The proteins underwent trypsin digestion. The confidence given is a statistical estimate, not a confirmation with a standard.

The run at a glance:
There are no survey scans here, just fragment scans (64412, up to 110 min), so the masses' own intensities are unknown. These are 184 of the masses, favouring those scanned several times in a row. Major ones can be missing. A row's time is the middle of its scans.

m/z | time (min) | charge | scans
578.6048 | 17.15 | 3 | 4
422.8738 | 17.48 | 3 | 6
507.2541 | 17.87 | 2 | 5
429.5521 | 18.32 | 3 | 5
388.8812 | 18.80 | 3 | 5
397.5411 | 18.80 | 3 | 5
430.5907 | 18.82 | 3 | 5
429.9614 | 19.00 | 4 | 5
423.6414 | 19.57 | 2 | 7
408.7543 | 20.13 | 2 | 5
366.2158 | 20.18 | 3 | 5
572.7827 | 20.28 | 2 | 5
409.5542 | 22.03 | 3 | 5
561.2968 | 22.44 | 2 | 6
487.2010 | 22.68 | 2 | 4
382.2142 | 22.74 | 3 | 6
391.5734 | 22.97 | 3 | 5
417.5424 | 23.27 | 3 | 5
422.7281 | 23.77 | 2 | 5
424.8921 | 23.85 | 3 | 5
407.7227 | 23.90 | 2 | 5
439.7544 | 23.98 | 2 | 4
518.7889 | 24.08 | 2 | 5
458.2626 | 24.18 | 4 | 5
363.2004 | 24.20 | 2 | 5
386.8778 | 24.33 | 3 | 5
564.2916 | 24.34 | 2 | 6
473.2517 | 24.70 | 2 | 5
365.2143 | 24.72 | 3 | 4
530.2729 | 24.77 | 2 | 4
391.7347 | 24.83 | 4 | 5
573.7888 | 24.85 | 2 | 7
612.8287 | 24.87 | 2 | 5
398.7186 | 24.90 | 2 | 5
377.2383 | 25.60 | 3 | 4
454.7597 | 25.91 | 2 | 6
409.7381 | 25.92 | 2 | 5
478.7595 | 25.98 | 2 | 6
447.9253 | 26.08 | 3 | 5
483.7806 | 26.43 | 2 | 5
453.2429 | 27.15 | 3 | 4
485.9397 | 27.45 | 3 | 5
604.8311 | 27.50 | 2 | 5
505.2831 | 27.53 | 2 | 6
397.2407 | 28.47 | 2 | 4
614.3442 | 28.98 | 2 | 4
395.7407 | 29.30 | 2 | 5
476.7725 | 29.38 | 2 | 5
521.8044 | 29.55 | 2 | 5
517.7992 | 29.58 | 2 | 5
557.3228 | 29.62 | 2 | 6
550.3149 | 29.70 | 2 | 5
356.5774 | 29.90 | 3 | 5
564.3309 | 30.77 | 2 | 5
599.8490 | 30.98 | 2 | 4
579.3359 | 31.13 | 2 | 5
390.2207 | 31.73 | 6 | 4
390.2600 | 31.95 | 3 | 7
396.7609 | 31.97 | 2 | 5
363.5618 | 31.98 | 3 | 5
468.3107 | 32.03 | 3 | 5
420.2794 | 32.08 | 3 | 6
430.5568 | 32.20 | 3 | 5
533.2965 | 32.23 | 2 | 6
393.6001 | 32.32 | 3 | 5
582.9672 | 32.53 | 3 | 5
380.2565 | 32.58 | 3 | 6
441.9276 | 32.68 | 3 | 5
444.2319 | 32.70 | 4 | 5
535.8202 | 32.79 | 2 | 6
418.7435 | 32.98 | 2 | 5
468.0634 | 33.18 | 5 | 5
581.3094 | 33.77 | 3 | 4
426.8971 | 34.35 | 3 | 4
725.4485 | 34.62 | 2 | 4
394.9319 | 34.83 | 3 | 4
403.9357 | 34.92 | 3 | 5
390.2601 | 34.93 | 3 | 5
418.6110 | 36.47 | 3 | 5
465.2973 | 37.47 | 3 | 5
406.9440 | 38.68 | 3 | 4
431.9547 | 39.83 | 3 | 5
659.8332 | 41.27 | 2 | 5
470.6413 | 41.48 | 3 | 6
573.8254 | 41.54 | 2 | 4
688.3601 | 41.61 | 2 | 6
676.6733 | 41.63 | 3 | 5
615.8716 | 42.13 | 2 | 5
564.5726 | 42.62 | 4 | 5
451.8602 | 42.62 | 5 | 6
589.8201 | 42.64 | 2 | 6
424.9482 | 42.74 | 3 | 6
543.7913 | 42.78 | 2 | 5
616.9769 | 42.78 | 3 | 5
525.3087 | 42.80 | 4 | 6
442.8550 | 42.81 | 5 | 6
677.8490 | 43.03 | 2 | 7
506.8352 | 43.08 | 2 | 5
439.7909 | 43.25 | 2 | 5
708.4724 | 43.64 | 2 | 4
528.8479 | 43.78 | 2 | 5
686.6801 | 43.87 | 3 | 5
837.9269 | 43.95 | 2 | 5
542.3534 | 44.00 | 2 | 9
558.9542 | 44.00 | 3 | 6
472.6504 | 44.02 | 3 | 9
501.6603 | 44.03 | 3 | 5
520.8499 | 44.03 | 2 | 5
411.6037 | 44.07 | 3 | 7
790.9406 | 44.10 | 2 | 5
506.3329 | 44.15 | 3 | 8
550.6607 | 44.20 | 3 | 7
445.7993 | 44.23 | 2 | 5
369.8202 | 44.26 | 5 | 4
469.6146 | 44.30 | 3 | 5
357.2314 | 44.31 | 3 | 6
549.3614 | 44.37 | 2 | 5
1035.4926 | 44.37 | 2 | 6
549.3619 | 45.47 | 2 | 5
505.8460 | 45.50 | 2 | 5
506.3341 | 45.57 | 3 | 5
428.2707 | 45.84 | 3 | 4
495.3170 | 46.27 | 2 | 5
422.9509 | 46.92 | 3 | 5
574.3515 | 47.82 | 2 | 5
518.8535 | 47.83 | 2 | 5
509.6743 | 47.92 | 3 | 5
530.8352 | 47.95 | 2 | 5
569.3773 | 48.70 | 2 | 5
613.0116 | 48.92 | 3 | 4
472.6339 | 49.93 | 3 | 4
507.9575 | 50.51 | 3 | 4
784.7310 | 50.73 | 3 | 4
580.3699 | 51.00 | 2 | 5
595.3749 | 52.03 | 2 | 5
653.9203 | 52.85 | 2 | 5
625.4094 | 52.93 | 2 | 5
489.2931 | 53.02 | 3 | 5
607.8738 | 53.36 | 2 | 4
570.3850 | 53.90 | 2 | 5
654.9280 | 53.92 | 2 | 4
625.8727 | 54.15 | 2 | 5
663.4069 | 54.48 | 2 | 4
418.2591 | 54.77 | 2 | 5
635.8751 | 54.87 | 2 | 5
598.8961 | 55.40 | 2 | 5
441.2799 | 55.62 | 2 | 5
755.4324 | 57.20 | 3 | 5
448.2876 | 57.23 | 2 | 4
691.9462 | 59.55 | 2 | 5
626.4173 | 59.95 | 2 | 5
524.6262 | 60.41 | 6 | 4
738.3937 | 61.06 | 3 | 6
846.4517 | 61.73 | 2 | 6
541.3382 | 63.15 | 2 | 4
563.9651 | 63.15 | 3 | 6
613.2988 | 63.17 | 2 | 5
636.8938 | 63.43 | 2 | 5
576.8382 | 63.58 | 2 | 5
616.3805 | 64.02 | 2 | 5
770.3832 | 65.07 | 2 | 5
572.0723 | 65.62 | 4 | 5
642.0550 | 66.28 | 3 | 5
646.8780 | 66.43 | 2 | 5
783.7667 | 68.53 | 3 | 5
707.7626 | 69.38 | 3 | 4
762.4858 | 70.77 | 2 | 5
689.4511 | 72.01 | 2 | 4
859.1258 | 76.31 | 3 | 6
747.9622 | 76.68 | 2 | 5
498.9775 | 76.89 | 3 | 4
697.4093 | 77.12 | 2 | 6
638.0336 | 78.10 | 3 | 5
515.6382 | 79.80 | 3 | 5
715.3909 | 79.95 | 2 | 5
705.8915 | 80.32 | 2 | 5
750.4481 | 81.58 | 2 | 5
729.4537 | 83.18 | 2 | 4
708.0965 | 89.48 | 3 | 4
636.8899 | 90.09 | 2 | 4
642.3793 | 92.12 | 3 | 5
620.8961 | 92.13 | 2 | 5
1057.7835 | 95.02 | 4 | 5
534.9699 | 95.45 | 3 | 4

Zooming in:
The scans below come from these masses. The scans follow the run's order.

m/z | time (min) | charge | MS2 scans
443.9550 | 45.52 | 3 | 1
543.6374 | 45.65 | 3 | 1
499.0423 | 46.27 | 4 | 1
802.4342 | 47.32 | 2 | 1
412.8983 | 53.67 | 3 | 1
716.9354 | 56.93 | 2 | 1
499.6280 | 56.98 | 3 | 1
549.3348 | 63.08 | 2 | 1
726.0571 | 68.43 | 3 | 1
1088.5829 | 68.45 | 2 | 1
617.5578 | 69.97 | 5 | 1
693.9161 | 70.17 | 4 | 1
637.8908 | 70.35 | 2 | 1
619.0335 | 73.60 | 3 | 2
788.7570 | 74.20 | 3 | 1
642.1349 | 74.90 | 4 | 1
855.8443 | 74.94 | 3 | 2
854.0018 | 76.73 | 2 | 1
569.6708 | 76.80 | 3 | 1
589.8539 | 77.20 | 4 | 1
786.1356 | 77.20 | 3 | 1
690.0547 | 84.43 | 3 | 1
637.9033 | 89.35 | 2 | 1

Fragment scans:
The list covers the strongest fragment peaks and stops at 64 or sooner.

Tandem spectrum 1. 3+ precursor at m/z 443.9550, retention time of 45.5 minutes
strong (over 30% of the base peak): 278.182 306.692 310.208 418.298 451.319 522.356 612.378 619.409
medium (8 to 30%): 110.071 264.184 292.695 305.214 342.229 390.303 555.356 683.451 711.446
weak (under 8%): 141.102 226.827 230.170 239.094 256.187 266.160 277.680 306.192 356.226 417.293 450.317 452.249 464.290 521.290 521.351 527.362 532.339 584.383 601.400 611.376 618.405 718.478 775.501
Fragment matches:
451.319  y1 +K[TMTpro]
522.356  y2 +A
619.409  y3 +P
310.208  y3^2
718.478  y4 +V
775.501  y5 +G
418.298  b1 +[TMTpro]-I
555.356  b2 +H
278.182  b2^2
612.378  b3 +G
306.692  b3^2
711.446  b4 +V
356.226  b4^2
601.400  y3-18
390.303  a1
527.362  a2
584.383  a3
683.451  a4
110.071  immonium H
305.214  tag ion
Best hit: [TMTpro]-IHGVPAK[TMTpro]
Match confidence: very strong

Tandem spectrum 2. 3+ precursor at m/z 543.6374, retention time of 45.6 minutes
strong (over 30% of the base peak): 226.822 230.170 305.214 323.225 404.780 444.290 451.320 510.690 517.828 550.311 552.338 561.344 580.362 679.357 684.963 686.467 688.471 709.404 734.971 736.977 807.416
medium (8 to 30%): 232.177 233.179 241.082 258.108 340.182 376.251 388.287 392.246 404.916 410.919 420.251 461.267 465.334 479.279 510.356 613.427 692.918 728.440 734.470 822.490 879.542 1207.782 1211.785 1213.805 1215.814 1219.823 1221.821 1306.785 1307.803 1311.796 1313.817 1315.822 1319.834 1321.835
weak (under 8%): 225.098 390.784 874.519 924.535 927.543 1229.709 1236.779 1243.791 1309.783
Fragment matches:
451.320  y1 +K[TMTpro]
580.362  y2 +E
709.404  y3 +E
822.490  y4 +L
392.246  b1 +[TMTpro]-S
479.279  b2 +S
550.311  b3 +A
679.357  b4 +E
807.416  b5 +Q
461.267  b2-18
305.214  tag ion
Best hit: [TMTpro]-SSAEQLEEK[TMTpro]
Match confidence: very strong

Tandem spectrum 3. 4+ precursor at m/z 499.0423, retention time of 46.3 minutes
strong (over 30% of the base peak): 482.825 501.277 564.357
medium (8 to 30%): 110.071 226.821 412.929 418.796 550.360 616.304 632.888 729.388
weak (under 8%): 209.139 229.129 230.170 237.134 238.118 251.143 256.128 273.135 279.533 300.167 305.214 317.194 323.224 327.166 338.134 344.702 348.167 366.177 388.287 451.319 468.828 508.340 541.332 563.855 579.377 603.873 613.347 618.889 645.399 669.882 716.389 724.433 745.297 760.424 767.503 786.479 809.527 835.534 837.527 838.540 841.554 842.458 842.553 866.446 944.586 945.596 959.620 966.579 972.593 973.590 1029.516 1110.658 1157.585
Fragment matches:
317.194  y3 +AAR
501.277  y5 +PS
251.143  y5^2
616.304  y6 +D
729.388  y7 +I
866.446  y8 +H
1029.516  y9 +Y
418.796  b2^2 +[TMTpro]-VK[TMTpro]
482.825  b3^2 +Q
564.357  b4^2 +Y
632.888  b5^2 +H
229.129  y2-17
300.167  y3-17
238.118  internal-PSA-18
256.128  internal-PSA
327.166  internal-PSAA
366.177  internal-HID
724.433  internal-K[TMTpro]QY
110.071  immonium H
305.214  tag ion
Best hit: [TMTpro]-VK[TMTpro]QYHIDPSAAR
Match confidence: very strong

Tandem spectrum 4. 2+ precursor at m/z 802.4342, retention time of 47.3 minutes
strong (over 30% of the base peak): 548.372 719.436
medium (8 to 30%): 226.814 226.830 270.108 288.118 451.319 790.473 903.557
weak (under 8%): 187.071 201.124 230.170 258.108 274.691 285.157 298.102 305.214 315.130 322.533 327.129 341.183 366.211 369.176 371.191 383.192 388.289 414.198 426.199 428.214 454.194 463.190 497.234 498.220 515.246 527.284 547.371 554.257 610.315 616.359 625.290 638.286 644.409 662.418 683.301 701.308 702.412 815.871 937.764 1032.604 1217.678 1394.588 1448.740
Fragment matches:
451.319  y1 +K[TMTpro]
548.372  y2 +P
662.418  y3 +N
719.436  y4 +G
790.473  y5 +A
903.557  y6 +L
1032.604  y7 +E
1217.678  y9 +GQ
187.071  b2 +GE
288.118  b3 +T
701.308  b7
702.412  y4-17
270.108  b3-18
369.176  b4-18
426.199  b5-18
554.257  b6-18
683.301  b7-18
201.124  internal-TV
258.108  internal-QE
285.157  internal-VGQ
315.130  internal-GQE
371.191  internal-QEL
414.198  internal-VGQE
428.214  internal-GQEL
305.214  tag ion
Best hit: GETVGQELAGNPK[TMTpro]
Match confidence: very strong

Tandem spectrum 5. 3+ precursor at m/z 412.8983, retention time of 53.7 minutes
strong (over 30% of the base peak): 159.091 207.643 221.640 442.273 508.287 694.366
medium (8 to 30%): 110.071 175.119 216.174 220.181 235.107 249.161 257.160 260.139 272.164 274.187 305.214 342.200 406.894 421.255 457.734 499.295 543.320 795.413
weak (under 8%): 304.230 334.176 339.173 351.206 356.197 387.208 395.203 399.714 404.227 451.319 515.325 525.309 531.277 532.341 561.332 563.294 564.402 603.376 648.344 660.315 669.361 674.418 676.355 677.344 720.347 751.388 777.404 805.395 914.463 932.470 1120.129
Fragment matches:
175.119  y1 +R
274.187  y2 +V
421.255  y3 +F
508.287  y4 +S
694.366  y5 +W
795.413  y6 +T
442.273  b1 +[TMTpro]-H
221.640  b1^2
543.320  b2 +T
272.164  b2^2
257.160  y2-17
404.227  y3-17
676.355  y5-18
677.344  y5-17
339.173  y5-17^2
777.404  y6-18
525.309  b2-18
356.197  b3-18^2
399.714  b4-18^2
515.325  a2
406.894  parent-18^3
235.107  internal-SF
334.176  internal-SFV
110.071  immonium H
159.091  immonium W
305.214  tag ion
Best hit: [TMTpro]-HTWSFVR
Match confidence: very strong

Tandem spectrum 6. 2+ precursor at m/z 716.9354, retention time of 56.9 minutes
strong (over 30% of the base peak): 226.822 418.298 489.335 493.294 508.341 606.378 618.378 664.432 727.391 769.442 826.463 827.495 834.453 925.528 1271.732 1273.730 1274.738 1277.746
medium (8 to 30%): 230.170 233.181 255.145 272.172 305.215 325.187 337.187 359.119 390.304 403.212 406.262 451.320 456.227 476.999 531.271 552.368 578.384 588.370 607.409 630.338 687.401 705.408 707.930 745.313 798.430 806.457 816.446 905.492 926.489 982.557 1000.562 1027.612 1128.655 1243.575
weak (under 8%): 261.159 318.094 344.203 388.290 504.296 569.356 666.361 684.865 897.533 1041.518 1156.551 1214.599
Fragment matches:
451.320  y1 +K[TMTpro]
508.341  y2 +G
607.409  y3 +V
664.432  y4 +G
827.495  y5 +Y
1027.612  y7 +SI
406.262  b1 +[TMTpro]-T
493.294  b2 +S
606.378  b3 +I
769.442  b4 +Y
826.463  b5 +G
925.528  b6 +V
982.557  b7 +G
588.370  b3-18
578.384  a3
897.533  a6
707.930  parent-18^2
305.215  tag ion
Best hit: [TMTpro]-TSIYGVGK[TMTpro]
Match confidence: very strong

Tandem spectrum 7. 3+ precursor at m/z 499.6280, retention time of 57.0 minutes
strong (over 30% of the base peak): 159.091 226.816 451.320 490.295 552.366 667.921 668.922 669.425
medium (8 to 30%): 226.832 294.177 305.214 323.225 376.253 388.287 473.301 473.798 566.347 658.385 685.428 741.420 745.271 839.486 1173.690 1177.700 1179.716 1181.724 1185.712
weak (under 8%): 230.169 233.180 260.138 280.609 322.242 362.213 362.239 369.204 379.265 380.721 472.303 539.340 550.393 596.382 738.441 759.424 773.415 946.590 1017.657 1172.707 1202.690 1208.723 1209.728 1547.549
Fragment matches:
451.320  y1 +K[TMTpro]
552.366  y2 +T
738.441  y3 +W
839.486  y4 +T
376.253  b1 +[TMTpro]-A
490.295  b2 +N
658.385  b4 +PA
759.424  b5 +T
741.420  b5-18
159.091  immonium W
305.214  tag ion
Best hit: [TMTpro]-ANPATWTK[TMTpro]
Match confidence: very strong

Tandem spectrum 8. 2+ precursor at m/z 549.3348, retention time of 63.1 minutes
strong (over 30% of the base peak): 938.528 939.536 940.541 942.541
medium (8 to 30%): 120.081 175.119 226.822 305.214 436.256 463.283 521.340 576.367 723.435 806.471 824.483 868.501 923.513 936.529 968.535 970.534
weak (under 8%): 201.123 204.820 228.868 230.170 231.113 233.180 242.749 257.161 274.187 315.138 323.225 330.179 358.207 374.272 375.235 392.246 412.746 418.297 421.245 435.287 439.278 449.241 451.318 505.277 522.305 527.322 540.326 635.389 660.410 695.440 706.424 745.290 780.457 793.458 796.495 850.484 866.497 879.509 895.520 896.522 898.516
Fragment matches:
175.119  y1 +R
274.187  y2 +V
375.235  y3 +T
522.305  y4 +F
635.389  y5 +L
706.424  y6 +A
392.246  b1 +[TMTpro]-S
463.283  b2 +A
576.367  b3 +L
723.435  b4 +F
824.483  b5 +T
257.161  y2-17
358.207  y3-17
505.277  y4-17
806.471  b5-18
435.287  a2
695.440  a4
540.326  parent-18^2
120.081  immonium F
305.214  tag ion
Best hit: [TMTpro]-SALFTVR
Match confidence: very strong

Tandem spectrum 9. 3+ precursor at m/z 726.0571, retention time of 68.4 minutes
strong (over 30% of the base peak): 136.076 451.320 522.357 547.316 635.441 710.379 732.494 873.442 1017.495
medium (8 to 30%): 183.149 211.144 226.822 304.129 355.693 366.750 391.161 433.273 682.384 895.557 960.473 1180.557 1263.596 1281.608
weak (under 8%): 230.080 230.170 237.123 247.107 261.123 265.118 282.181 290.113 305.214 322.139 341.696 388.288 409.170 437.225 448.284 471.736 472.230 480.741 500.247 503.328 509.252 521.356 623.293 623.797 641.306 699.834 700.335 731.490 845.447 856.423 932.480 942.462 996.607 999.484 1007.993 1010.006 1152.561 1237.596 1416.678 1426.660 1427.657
Fragment matches:
451.320  y1 +K[TMTpro]
522.357  y2 +A
635.441  y3 +L
732.494  y4 +P
366.750  y4^2
895.557  y5 +Y
448.284  y5^2
996.607  y6 +T
433.273  b1 +[TMTpro]-Q
547.316  b2 +N
710.379  b3 +Y
873.442  b4 +Y
960.473  b5 +S
1017.495  b6 +G
1180.557  b7 +Y
1281.608  b8 +T
856.423  b4-17
942.462  b5-18
999.484  b6-18
1263.596  b8-18
1426.660  b9-18
682.384  a3
845.447  a4
932.480  a5
1152.561  a7
183.149  internal-PL-28
211.144  internal-PL
237.123  internal-YT-28
247.107  internal-YT-18
261.123  internal-YP
265.118  internal-YT
282.181  internal-PLA
304.129  internal-GYT-18
322.139  internal-GYT
409.170  internal-SGYT
136.076  immonium Y
305.214  tag ion
1427.657  b9-18+i
Best hit: [TMTpro]-QNYYSGYTYPLAK[TMTpro]
Match confidence: very strong

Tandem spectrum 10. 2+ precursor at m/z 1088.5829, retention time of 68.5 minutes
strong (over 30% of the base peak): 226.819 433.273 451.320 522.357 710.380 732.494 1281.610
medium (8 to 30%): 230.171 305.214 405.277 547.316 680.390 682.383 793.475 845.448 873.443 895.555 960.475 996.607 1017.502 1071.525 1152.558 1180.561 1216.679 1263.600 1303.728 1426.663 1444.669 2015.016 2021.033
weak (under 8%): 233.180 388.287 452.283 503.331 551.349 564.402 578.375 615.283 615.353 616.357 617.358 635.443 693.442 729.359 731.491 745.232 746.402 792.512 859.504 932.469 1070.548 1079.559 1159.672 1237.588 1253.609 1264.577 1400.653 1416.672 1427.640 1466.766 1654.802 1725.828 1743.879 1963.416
The same neutral mass as scan 9, at another charge and at about the same time. The peaks in common include scan 9's b7, b8, y1, y2, y3, y4, y5 and y6.
Fragment matches:
451.320  y1 +K[TMTpro]
522.357  y2 +A
635.443  y3 +L
732.494  y4 +P
895.555  y5 +Y
996.607  y6 +T
1159.672  y7 +Y
1216.679  y8 +G
1303.728  y9 +S
1466.766  y10 +Y
1743.879  y12 +NY
433.273  b1 +[TMTpro]-Q
547.316  b2 +N
710.380  b3 +Y
873.443  b4 +Y
960.475  b5 +S
1017.502  b6 +G
1180.561  b7 +Y
1281.610  b8 +T
1444.669  b9 +Y
1654.802  b11 +PL
1725.828  b12 +A
1263.600  b8-18
1264.577  b8-17
1426.663  b9-18
1427.640  b9-17
405.277  a1
682.383  a3
845.448  a4
1152.558  a7
1253.609  a8
1416.672  a9
305.214  tag ion
Best hit: [TMTpro]-QNYYSGYTYPLAK[TMTpro]
Match confidence: very strong

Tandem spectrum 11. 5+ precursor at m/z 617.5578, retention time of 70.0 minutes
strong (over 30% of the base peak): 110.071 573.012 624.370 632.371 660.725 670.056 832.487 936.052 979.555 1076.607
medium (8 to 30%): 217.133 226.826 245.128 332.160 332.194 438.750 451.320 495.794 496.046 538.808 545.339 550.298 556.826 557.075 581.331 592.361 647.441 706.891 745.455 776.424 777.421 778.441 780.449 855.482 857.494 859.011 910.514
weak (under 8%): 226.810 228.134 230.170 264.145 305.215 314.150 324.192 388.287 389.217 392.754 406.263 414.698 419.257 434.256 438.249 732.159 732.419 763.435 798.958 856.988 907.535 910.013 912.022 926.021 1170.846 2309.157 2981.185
Fragment matches:
545.339  y5
632.371  y6 +S
745.455  y7 +I
832.487  y8 +S
979.555  y9 +F
1076.607  y10 +P
538.808  y10^2
434.256  b1 +[TMTpro]-E
324.192  b3^2 +GR
859.011  b10^2
573.012  b10^3
907.535  b11^2 +P
936.052  b12^2 +G
624.370  b12^3
670.056  b13^3 +H
406.263  a1
217.133  internal-PF-28
245.128  internal-PF
314.150  internal-PFS-18
332.160  internal-PFS
110.071  immonium H
305.215  tag ion
Best hit: [TMTpro]-EGRPIK[TMTpro]IEANPGHPFSISGLSIR
Match confidence: very strong

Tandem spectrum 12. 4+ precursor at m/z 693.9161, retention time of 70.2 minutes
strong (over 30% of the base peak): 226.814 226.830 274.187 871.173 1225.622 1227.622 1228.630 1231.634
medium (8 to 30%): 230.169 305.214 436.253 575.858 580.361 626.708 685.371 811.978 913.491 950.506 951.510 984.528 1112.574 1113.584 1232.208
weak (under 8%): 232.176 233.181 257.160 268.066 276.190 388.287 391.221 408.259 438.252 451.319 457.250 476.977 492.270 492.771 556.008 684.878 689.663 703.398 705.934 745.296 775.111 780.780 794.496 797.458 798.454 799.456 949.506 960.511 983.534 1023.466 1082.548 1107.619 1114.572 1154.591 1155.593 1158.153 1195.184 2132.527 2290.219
Fragment matches:
451.319  y1 +K[TMTpro]
580.361  y2 +E
794.496  y4 +TL
1107.619  y7 +PDT
811.978  y11^2
575.858  b5^2
705.934  b7^2 +IF
556.008  b9^3 +VR
626.708  b11^3 +PD
689.663  parent-17^4
305.214  tag ion
Best hit: [TMTpro]-GLK[TMTpro]QDIFVRPDTTLEK[TMTpro]
Match confidence: strong

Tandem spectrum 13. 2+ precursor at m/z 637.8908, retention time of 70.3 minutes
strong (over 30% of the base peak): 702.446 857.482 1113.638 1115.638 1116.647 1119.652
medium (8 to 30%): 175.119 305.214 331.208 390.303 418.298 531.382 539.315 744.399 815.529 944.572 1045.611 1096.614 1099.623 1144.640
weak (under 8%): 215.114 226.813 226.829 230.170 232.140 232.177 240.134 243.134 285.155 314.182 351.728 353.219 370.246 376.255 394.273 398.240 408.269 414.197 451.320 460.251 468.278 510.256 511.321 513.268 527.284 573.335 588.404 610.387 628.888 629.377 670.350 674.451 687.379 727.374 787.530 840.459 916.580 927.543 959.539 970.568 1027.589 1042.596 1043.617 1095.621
Fragment matches:
175.119  y1 +R
232.140  y2 +G
331.208  y3 +V
460.251  y4 +E
573.335  y5 +I
687.379  y6 +N
744.399  y7 +G
857.482  y8 +L
418.298  b1 +[TMTpro]-I
531.382  b2 +L
588.404  b3 +G
702.446  b4 +N
815.529  b5 +I
944.572  b6 +E
215.114  y2-17
314.182  y3-17
670.350  y6-17
727.374  y7-17
840.459  y8-17
927.543  b6-17
390.303  a1
674.451  a4
787.530  a5
916.580  a6
628.888  parent-18^2
629.377  parent-17^2
285.155  internal-LGN
398.240  internal-LGNI
414.197  internal-GNIE
305.214  tag ion
Best hit: [TMTpro]-ILGNIEVGR
Match confidence: very strong

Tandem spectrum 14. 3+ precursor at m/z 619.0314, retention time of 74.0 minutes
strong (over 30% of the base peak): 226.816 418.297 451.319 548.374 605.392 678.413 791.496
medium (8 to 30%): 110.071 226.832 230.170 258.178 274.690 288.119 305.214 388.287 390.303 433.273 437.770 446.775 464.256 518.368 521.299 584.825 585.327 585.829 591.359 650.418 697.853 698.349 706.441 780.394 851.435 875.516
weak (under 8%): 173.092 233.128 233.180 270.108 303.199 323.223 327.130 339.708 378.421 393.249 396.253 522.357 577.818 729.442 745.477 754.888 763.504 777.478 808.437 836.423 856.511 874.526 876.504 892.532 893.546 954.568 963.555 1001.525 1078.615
Fragment matches:
451.319  y1 +K[TMTpro]
548.374  y2 +P
274.690  y2^2
605.392  y3 +G
303.199  y3^2
706.441  y4 +T
777.478  y5 +A
418.297  b1 +[TMTpro]-L
678.413  b3 +PY
791.496  b4 +I
1078.615  b7 +TAD
874.526  b5-18
390.303  a1
650.418  a3
763.504  a4
173.092  internal-TA
270.108  internal-TAD-18
288.119  internal-TAD
305.214  tag ion
Best hit: [TMTpro]-LPYITADATGPK[TMTpro]
Match confidence: very strong

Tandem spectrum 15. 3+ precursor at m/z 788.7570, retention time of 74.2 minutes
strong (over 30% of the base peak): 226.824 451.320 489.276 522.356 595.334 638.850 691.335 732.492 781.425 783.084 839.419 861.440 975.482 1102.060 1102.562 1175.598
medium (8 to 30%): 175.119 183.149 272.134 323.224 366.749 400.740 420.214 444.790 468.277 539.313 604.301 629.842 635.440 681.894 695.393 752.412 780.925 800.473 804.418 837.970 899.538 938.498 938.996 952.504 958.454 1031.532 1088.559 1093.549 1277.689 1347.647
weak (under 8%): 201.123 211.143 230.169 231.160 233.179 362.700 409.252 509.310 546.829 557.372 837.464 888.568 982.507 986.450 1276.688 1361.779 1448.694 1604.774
Fragment matches:
175.119  y1 +R
489.276  y4 +SLN
604.301  y5 +D
691.335  y6 +S
804.418  y7 +L
861.440  y8 +G
975.482  y9 +N
1088.559  y10 +L
1175.598  y11 +S
1347.647  y13 +GD
1448.694  y14 +T
1604.774  y16 +GV
231.160  b1^2 +[TMTpro]-R
409.252  b4^2 +IWG
509.310  b6^2 +VT
595.334  b8^2 +GD
1276.688  b9 +S
638.850  b9^2
695.393  b10^2 +L
752.412  b11^2 +N
780.925  b12^2 +G
837.464  b13^2 +L
938.498  b15^2 +SD
272.134  y2-17
958.454  y9-17
557.372  b2-17
800.473  b4-17
400.740  b4-17^2
899.538  b5-17
629.842  b9-18^2
783.084  parent-17^3
201.123  internal-VT
781.425  b12^2+i
837.970  b13^2+i
938.996  b15^2+i
1277.689  b9+i
Best hit: [TMTpro]-RIWGVTGDSLNGLSDSLNR
Match confidence: very strong

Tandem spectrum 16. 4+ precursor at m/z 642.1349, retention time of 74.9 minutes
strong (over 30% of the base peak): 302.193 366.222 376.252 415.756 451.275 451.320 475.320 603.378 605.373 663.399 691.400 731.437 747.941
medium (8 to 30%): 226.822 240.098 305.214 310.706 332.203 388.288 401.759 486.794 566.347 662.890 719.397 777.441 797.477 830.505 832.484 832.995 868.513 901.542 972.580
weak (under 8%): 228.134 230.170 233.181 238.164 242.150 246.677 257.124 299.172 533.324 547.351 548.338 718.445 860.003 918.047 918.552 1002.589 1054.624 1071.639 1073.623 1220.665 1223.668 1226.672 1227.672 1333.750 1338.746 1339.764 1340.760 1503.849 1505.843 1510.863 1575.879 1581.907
Fragment matches:
451.320  y1 +K[TMTpro]
566.347  y2 +D
663.399  y3 +P
332.203  y3^2
777.441  y4 +N
605.373  y5^2 +K[TMTpro]
662.890  y6^2 +D
691.400  y7^2 +G
747.941  y8^2 +L
797.477  y9^2 +V
832.995  y10^2 +A
868.513  y11^2 +A
918.047  y12^2 +V
376.252  b1 +[TMTpro]-A
475.320  b2 +V
603.378  b3 +Q
731.437  b4 +Q
830.505  b5 +V
901.542  b6 +A
972.580  b7 +A
1071.639  b8 +V
548.338  y2-18
860.003  y11-17^2
1054.624  b8-17
1339.764  b11-17
228.134  internal-VQ
242.150  internal-VAA
257.124  internal-QQ
299.172  internal-QVA
547.351  internal-K[TMTpro]N
718.445  internal-LGDK[TMTpro]
719.397  internal-GDK[TMTpro]N
305.214  tag ion
918.552  y12^2+i
1340.760  b11-17+i
Best hit: [TMTpro]-AVQQVAAVLGDK[TMTpro]NPDK[TMTpro]
Match confidence: very strong

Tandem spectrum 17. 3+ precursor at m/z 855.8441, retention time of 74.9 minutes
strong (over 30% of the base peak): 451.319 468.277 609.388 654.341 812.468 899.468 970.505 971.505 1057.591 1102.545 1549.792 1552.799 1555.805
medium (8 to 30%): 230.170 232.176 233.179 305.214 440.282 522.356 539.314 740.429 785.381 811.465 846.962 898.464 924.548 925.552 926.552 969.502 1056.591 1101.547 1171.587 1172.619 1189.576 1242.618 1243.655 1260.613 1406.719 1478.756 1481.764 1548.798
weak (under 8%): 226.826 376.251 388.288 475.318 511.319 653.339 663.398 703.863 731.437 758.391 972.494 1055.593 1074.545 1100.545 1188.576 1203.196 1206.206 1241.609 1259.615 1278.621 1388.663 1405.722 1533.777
Same neutral mass as scan 16, in a different charge state and at about the same time. Recurring here: that scan's b1, b2, b4, y1 and y3.
Fragment matches:
451.319  y1 +K[TMTpro]
663.398  y3 +PD
376.251  b1 +[TMTpro]-A
475.318  b2 +V
731.437  b4 +QQ
305.214  tag ion
Best hit: [TMTpro]-AVQQVAAVLGDK[TMTpro]NPDK[TMTpro]
Match confidence: strong
Further peaks fit a co-eluting peptide: [TMTpro]-YADMLAMSAK[TMTpro] [z=2] - y2 522.356, b2 539.314, y3 609.388, b3 654.341, y4 740.429, b4 785.381, y5 811.465, b5 898.464, y6 924.548, b6 969.502, y7 1055.593, b7 1100.545

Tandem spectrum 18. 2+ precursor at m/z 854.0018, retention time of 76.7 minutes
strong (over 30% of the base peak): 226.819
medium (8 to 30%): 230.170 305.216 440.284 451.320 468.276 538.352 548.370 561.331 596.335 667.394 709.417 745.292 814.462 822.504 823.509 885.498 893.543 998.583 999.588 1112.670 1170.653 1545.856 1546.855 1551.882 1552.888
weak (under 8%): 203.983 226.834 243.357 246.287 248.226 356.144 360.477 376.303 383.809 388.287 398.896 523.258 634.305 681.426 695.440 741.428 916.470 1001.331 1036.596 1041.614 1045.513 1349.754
Fragment matches:
451.320  y1 +K[TMTpro]
538.352  y2 +S
667.394  y3 +E
814.462  y4 +F
885.498  y5 +A
998.583  y6 +I
468.276  b1 +[TMTpro]-Y
596.335  b2 +Q
709.417  b3 +I
822.504  b4 +I
893.543  b5 +A
440.284  a1
681.426  a3
305.216  tag ion
Best hit: [TMTpro]-YQIIAFESK[TMTpro]
Match confidence: very strong

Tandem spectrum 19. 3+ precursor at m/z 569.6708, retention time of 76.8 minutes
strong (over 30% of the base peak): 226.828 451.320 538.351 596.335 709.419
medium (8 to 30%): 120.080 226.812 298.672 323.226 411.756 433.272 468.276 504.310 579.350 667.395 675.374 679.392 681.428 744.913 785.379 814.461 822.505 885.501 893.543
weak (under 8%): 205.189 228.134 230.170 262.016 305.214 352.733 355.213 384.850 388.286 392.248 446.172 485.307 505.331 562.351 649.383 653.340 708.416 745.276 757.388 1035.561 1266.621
The same neutral mass as scan 18, at another charge and at about the same time. Recurring here: scan 18's b3, b4, b5, y1, y2, y3, y4 and y5.
Fragment matches:
451.320  y1 +K[TMTpro]
538.351  y2 +S
667.395  y3 +E
814.461  y4 +F
885.501  y5 +A
468.276  b1 +[TMTpro]-Y
596.335  b2 +Q
709.419  b3 +I
822.505  b4 +I
893.543  b5 +A
649.383  y3-18
681.428  a3
120.080  immonium F
305.214  tag ion
Best hit: [TMTpro]-YQIIAFESK[TMTpro]
Match confidence: very strong

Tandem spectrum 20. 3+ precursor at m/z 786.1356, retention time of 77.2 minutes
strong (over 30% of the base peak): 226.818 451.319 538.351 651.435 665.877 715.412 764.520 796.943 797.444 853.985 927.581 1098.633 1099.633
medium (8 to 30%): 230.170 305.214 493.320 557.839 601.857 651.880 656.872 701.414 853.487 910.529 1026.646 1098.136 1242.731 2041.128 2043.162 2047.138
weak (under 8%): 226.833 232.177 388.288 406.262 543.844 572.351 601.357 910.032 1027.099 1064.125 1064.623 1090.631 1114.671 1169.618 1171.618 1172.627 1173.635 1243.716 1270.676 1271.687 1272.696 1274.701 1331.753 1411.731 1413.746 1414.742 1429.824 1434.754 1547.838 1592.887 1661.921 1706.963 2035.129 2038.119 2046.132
Fragment matches:
451.319  y1 +K[TMTpro]
538.351  y2 +S
651.435  y3 +L
764.520  y4 +I
927.581  y5 +Y
1026.646  y6 +V
1242.731  y8 +SE
406.262  b1 +[TMTpro]-T
493.320  b3^2 +K[TMTpro]F
1114.671  b4 +E
557.839  b4^2
601.357  b5^2 +S
665.877  b6^2 +E
1429.824  b7 +V
715.412  b7^2
1592.887  b8 +Y
796.943  b8^2
853.487  b9^2 +I
910.032  b10^2 +L
656.872  b6-18^2
305.214  tag ion
797.444  b8^2+i
853.985  b9^2+i
910.529  b10^2+i
Best hit: [TMTpro]-TK[TMTpro]FESEVYILSK[TMTpro]
Match confidence: very strong

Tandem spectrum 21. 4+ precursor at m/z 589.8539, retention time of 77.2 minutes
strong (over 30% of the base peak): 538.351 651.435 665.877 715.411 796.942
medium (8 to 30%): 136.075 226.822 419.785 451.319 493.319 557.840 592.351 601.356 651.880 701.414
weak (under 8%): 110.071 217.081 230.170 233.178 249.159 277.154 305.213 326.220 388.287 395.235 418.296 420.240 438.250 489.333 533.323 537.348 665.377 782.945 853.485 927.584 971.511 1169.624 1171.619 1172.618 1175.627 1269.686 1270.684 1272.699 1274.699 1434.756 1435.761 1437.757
The same neutral mass as scan 20, in a different charge state and at about the same time. Recurring here: that scan's b6^2, b7^2, b8^2, b9^2, y1, y2, y3 and y5.
Fragment matches:
451.319  y1 +K[TMTpro]
538.351  y2 +S
651.435  y3 +L
326.220  y3^2
927.584  y5 +YI
419.785  b2^2 +[TMTpro]-TK[TMTpro]
493.319  b3^2 +F
557.840  b4^2 +E
601.356  b5^2 +S
665.877  b6^2 +E
715.411  b7^2 +V
796.942  b8^2 +Y
853.485  b9^2 +I
592.351  b5-18^2
217.081  internal-ES
249.159  internal-YI-28
277.154  internal-YI
136.075  immonium Y
305.213  tag ion
Best hit: [TMTpro]-TK[TMTpro]FESEVYILSK[TMTpro]
Match confidence: very strong

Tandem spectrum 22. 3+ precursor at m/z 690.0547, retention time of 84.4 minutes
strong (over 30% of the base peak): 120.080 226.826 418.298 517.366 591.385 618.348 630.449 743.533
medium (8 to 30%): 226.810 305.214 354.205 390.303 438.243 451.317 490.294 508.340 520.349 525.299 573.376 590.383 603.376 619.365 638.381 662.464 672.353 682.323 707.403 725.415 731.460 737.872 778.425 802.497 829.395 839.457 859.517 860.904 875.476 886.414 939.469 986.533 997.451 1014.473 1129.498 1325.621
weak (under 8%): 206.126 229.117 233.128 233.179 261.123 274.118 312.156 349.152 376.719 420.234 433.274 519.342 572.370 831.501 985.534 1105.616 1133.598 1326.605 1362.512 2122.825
Fragment matches:
682.323  y6
829.395  y7 +F
886.414  y8 +G
1014.473  y9 +Q
1129.498  y10 +D
1325.621  y12 +PV
418.298  b1 +[TMTpro]-L
517.366  b2 +V
630.449  b3 +I
743.533  b4 +L
997.451  y9-17
390.303  a1
312.156  internal-PVD
120.080  immonium F
305.214  tag ion
Best hit: [TMTpro]-LVILPVDQGFEH[Oxidation]GPAR
Match confidence: weak
Other possibilities: [TMTpro]-LVILPVDQGFEHGP[Oxidation]AR - very weak
Positional isomers that this scan does not fully resolve.

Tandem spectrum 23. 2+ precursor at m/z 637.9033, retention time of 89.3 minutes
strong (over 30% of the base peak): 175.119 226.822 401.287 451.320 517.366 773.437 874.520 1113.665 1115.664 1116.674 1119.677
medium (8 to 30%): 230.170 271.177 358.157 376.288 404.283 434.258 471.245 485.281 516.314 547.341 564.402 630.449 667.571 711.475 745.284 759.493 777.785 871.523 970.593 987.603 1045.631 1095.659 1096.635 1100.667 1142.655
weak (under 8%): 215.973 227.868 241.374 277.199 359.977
Fragment matches:
175.119  y1 +R
401.287  y3 +LL
516.314  y4 +N[Deamidated]
871.523  y7 +LLE
404.283  b1 +[TMTpro]-V
517.366  b2 +L
630.449  b3 +L
759.493  b4 +E
874.520  b5 +N[Deamidated]
987.603  b6 +L
271.177  y2-17
376.288  a1
358.157  internal-LEN[Deamidated]
471.245  internal-LLEN[Deamidated]
Best hit: [TMTpro]-VLLEN[Deamidated]LLR
Match confidence: very strong

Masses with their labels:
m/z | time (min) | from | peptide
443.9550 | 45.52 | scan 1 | [TMTpro]-IHGVPAK[TMTpro]
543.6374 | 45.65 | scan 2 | [TMTpro]-SSAEQLEEK[TMTpro]
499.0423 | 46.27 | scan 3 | [TMTpro]-VK[TMTpro]QYHIDPSAAR
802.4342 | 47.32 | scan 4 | GETVGQELAGNPK[TMTpro]
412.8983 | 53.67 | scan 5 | [TMTpro]-HTWSFVR
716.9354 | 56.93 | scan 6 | [TMTpro]-TSIYGVGK[TMTpro]
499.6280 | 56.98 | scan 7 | [TMTpro]-ANPATWTK[TMTpro]
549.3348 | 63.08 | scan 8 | [TMTpro]-SALFTVR
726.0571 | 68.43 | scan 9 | [TMTpro]-QNYYSGYTYPLAK[TMTpro]
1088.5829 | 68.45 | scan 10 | [TMTpro]-QNYYSGYTYPLAK[TMTpro]
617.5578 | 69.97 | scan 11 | [TMTpro]-EGRPIK[TMTpro]IEANPGHPFSISGLSIR
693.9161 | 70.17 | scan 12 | [TMTpro]-GLK[TMTpro]QDIFVRPDTTLEK[TMTpro]
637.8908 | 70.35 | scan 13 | [TMTpro]-ILGNIEVGR
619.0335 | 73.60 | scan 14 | [TMTpro]-LPYITADATGPK[TMTpro]
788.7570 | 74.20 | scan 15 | [TMTpro]-RIWGVTGDSLNGLSDSLNR
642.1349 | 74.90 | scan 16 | [TMTpro]-AVQQVAAVLGDK[TMTpro]NPDK[TMTpro]
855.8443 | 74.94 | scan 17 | [TMTpro]-AVQQVAAVLGDK[TMTpro]NPDK[TMTpro]
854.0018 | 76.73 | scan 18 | [TMTpro]-YQIIAFESK[TMTpro]
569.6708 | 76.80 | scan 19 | [TMTpro]-YQIIAFESK[TMTpro]
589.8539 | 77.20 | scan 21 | [TMTpro]-TK[TMTpro]FESEVYILSK[TMTpro]
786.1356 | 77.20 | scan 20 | [TMTpro]-TK[TMTpro]FESEVYILSK[TMTpro]
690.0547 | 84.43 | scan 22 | [TMTpro]-LVILPVDQGFEH[Oxidation]GPAR (only a guess)
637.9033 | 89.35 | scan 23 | [TMTpro]-VLLEN[Deamidated]LLR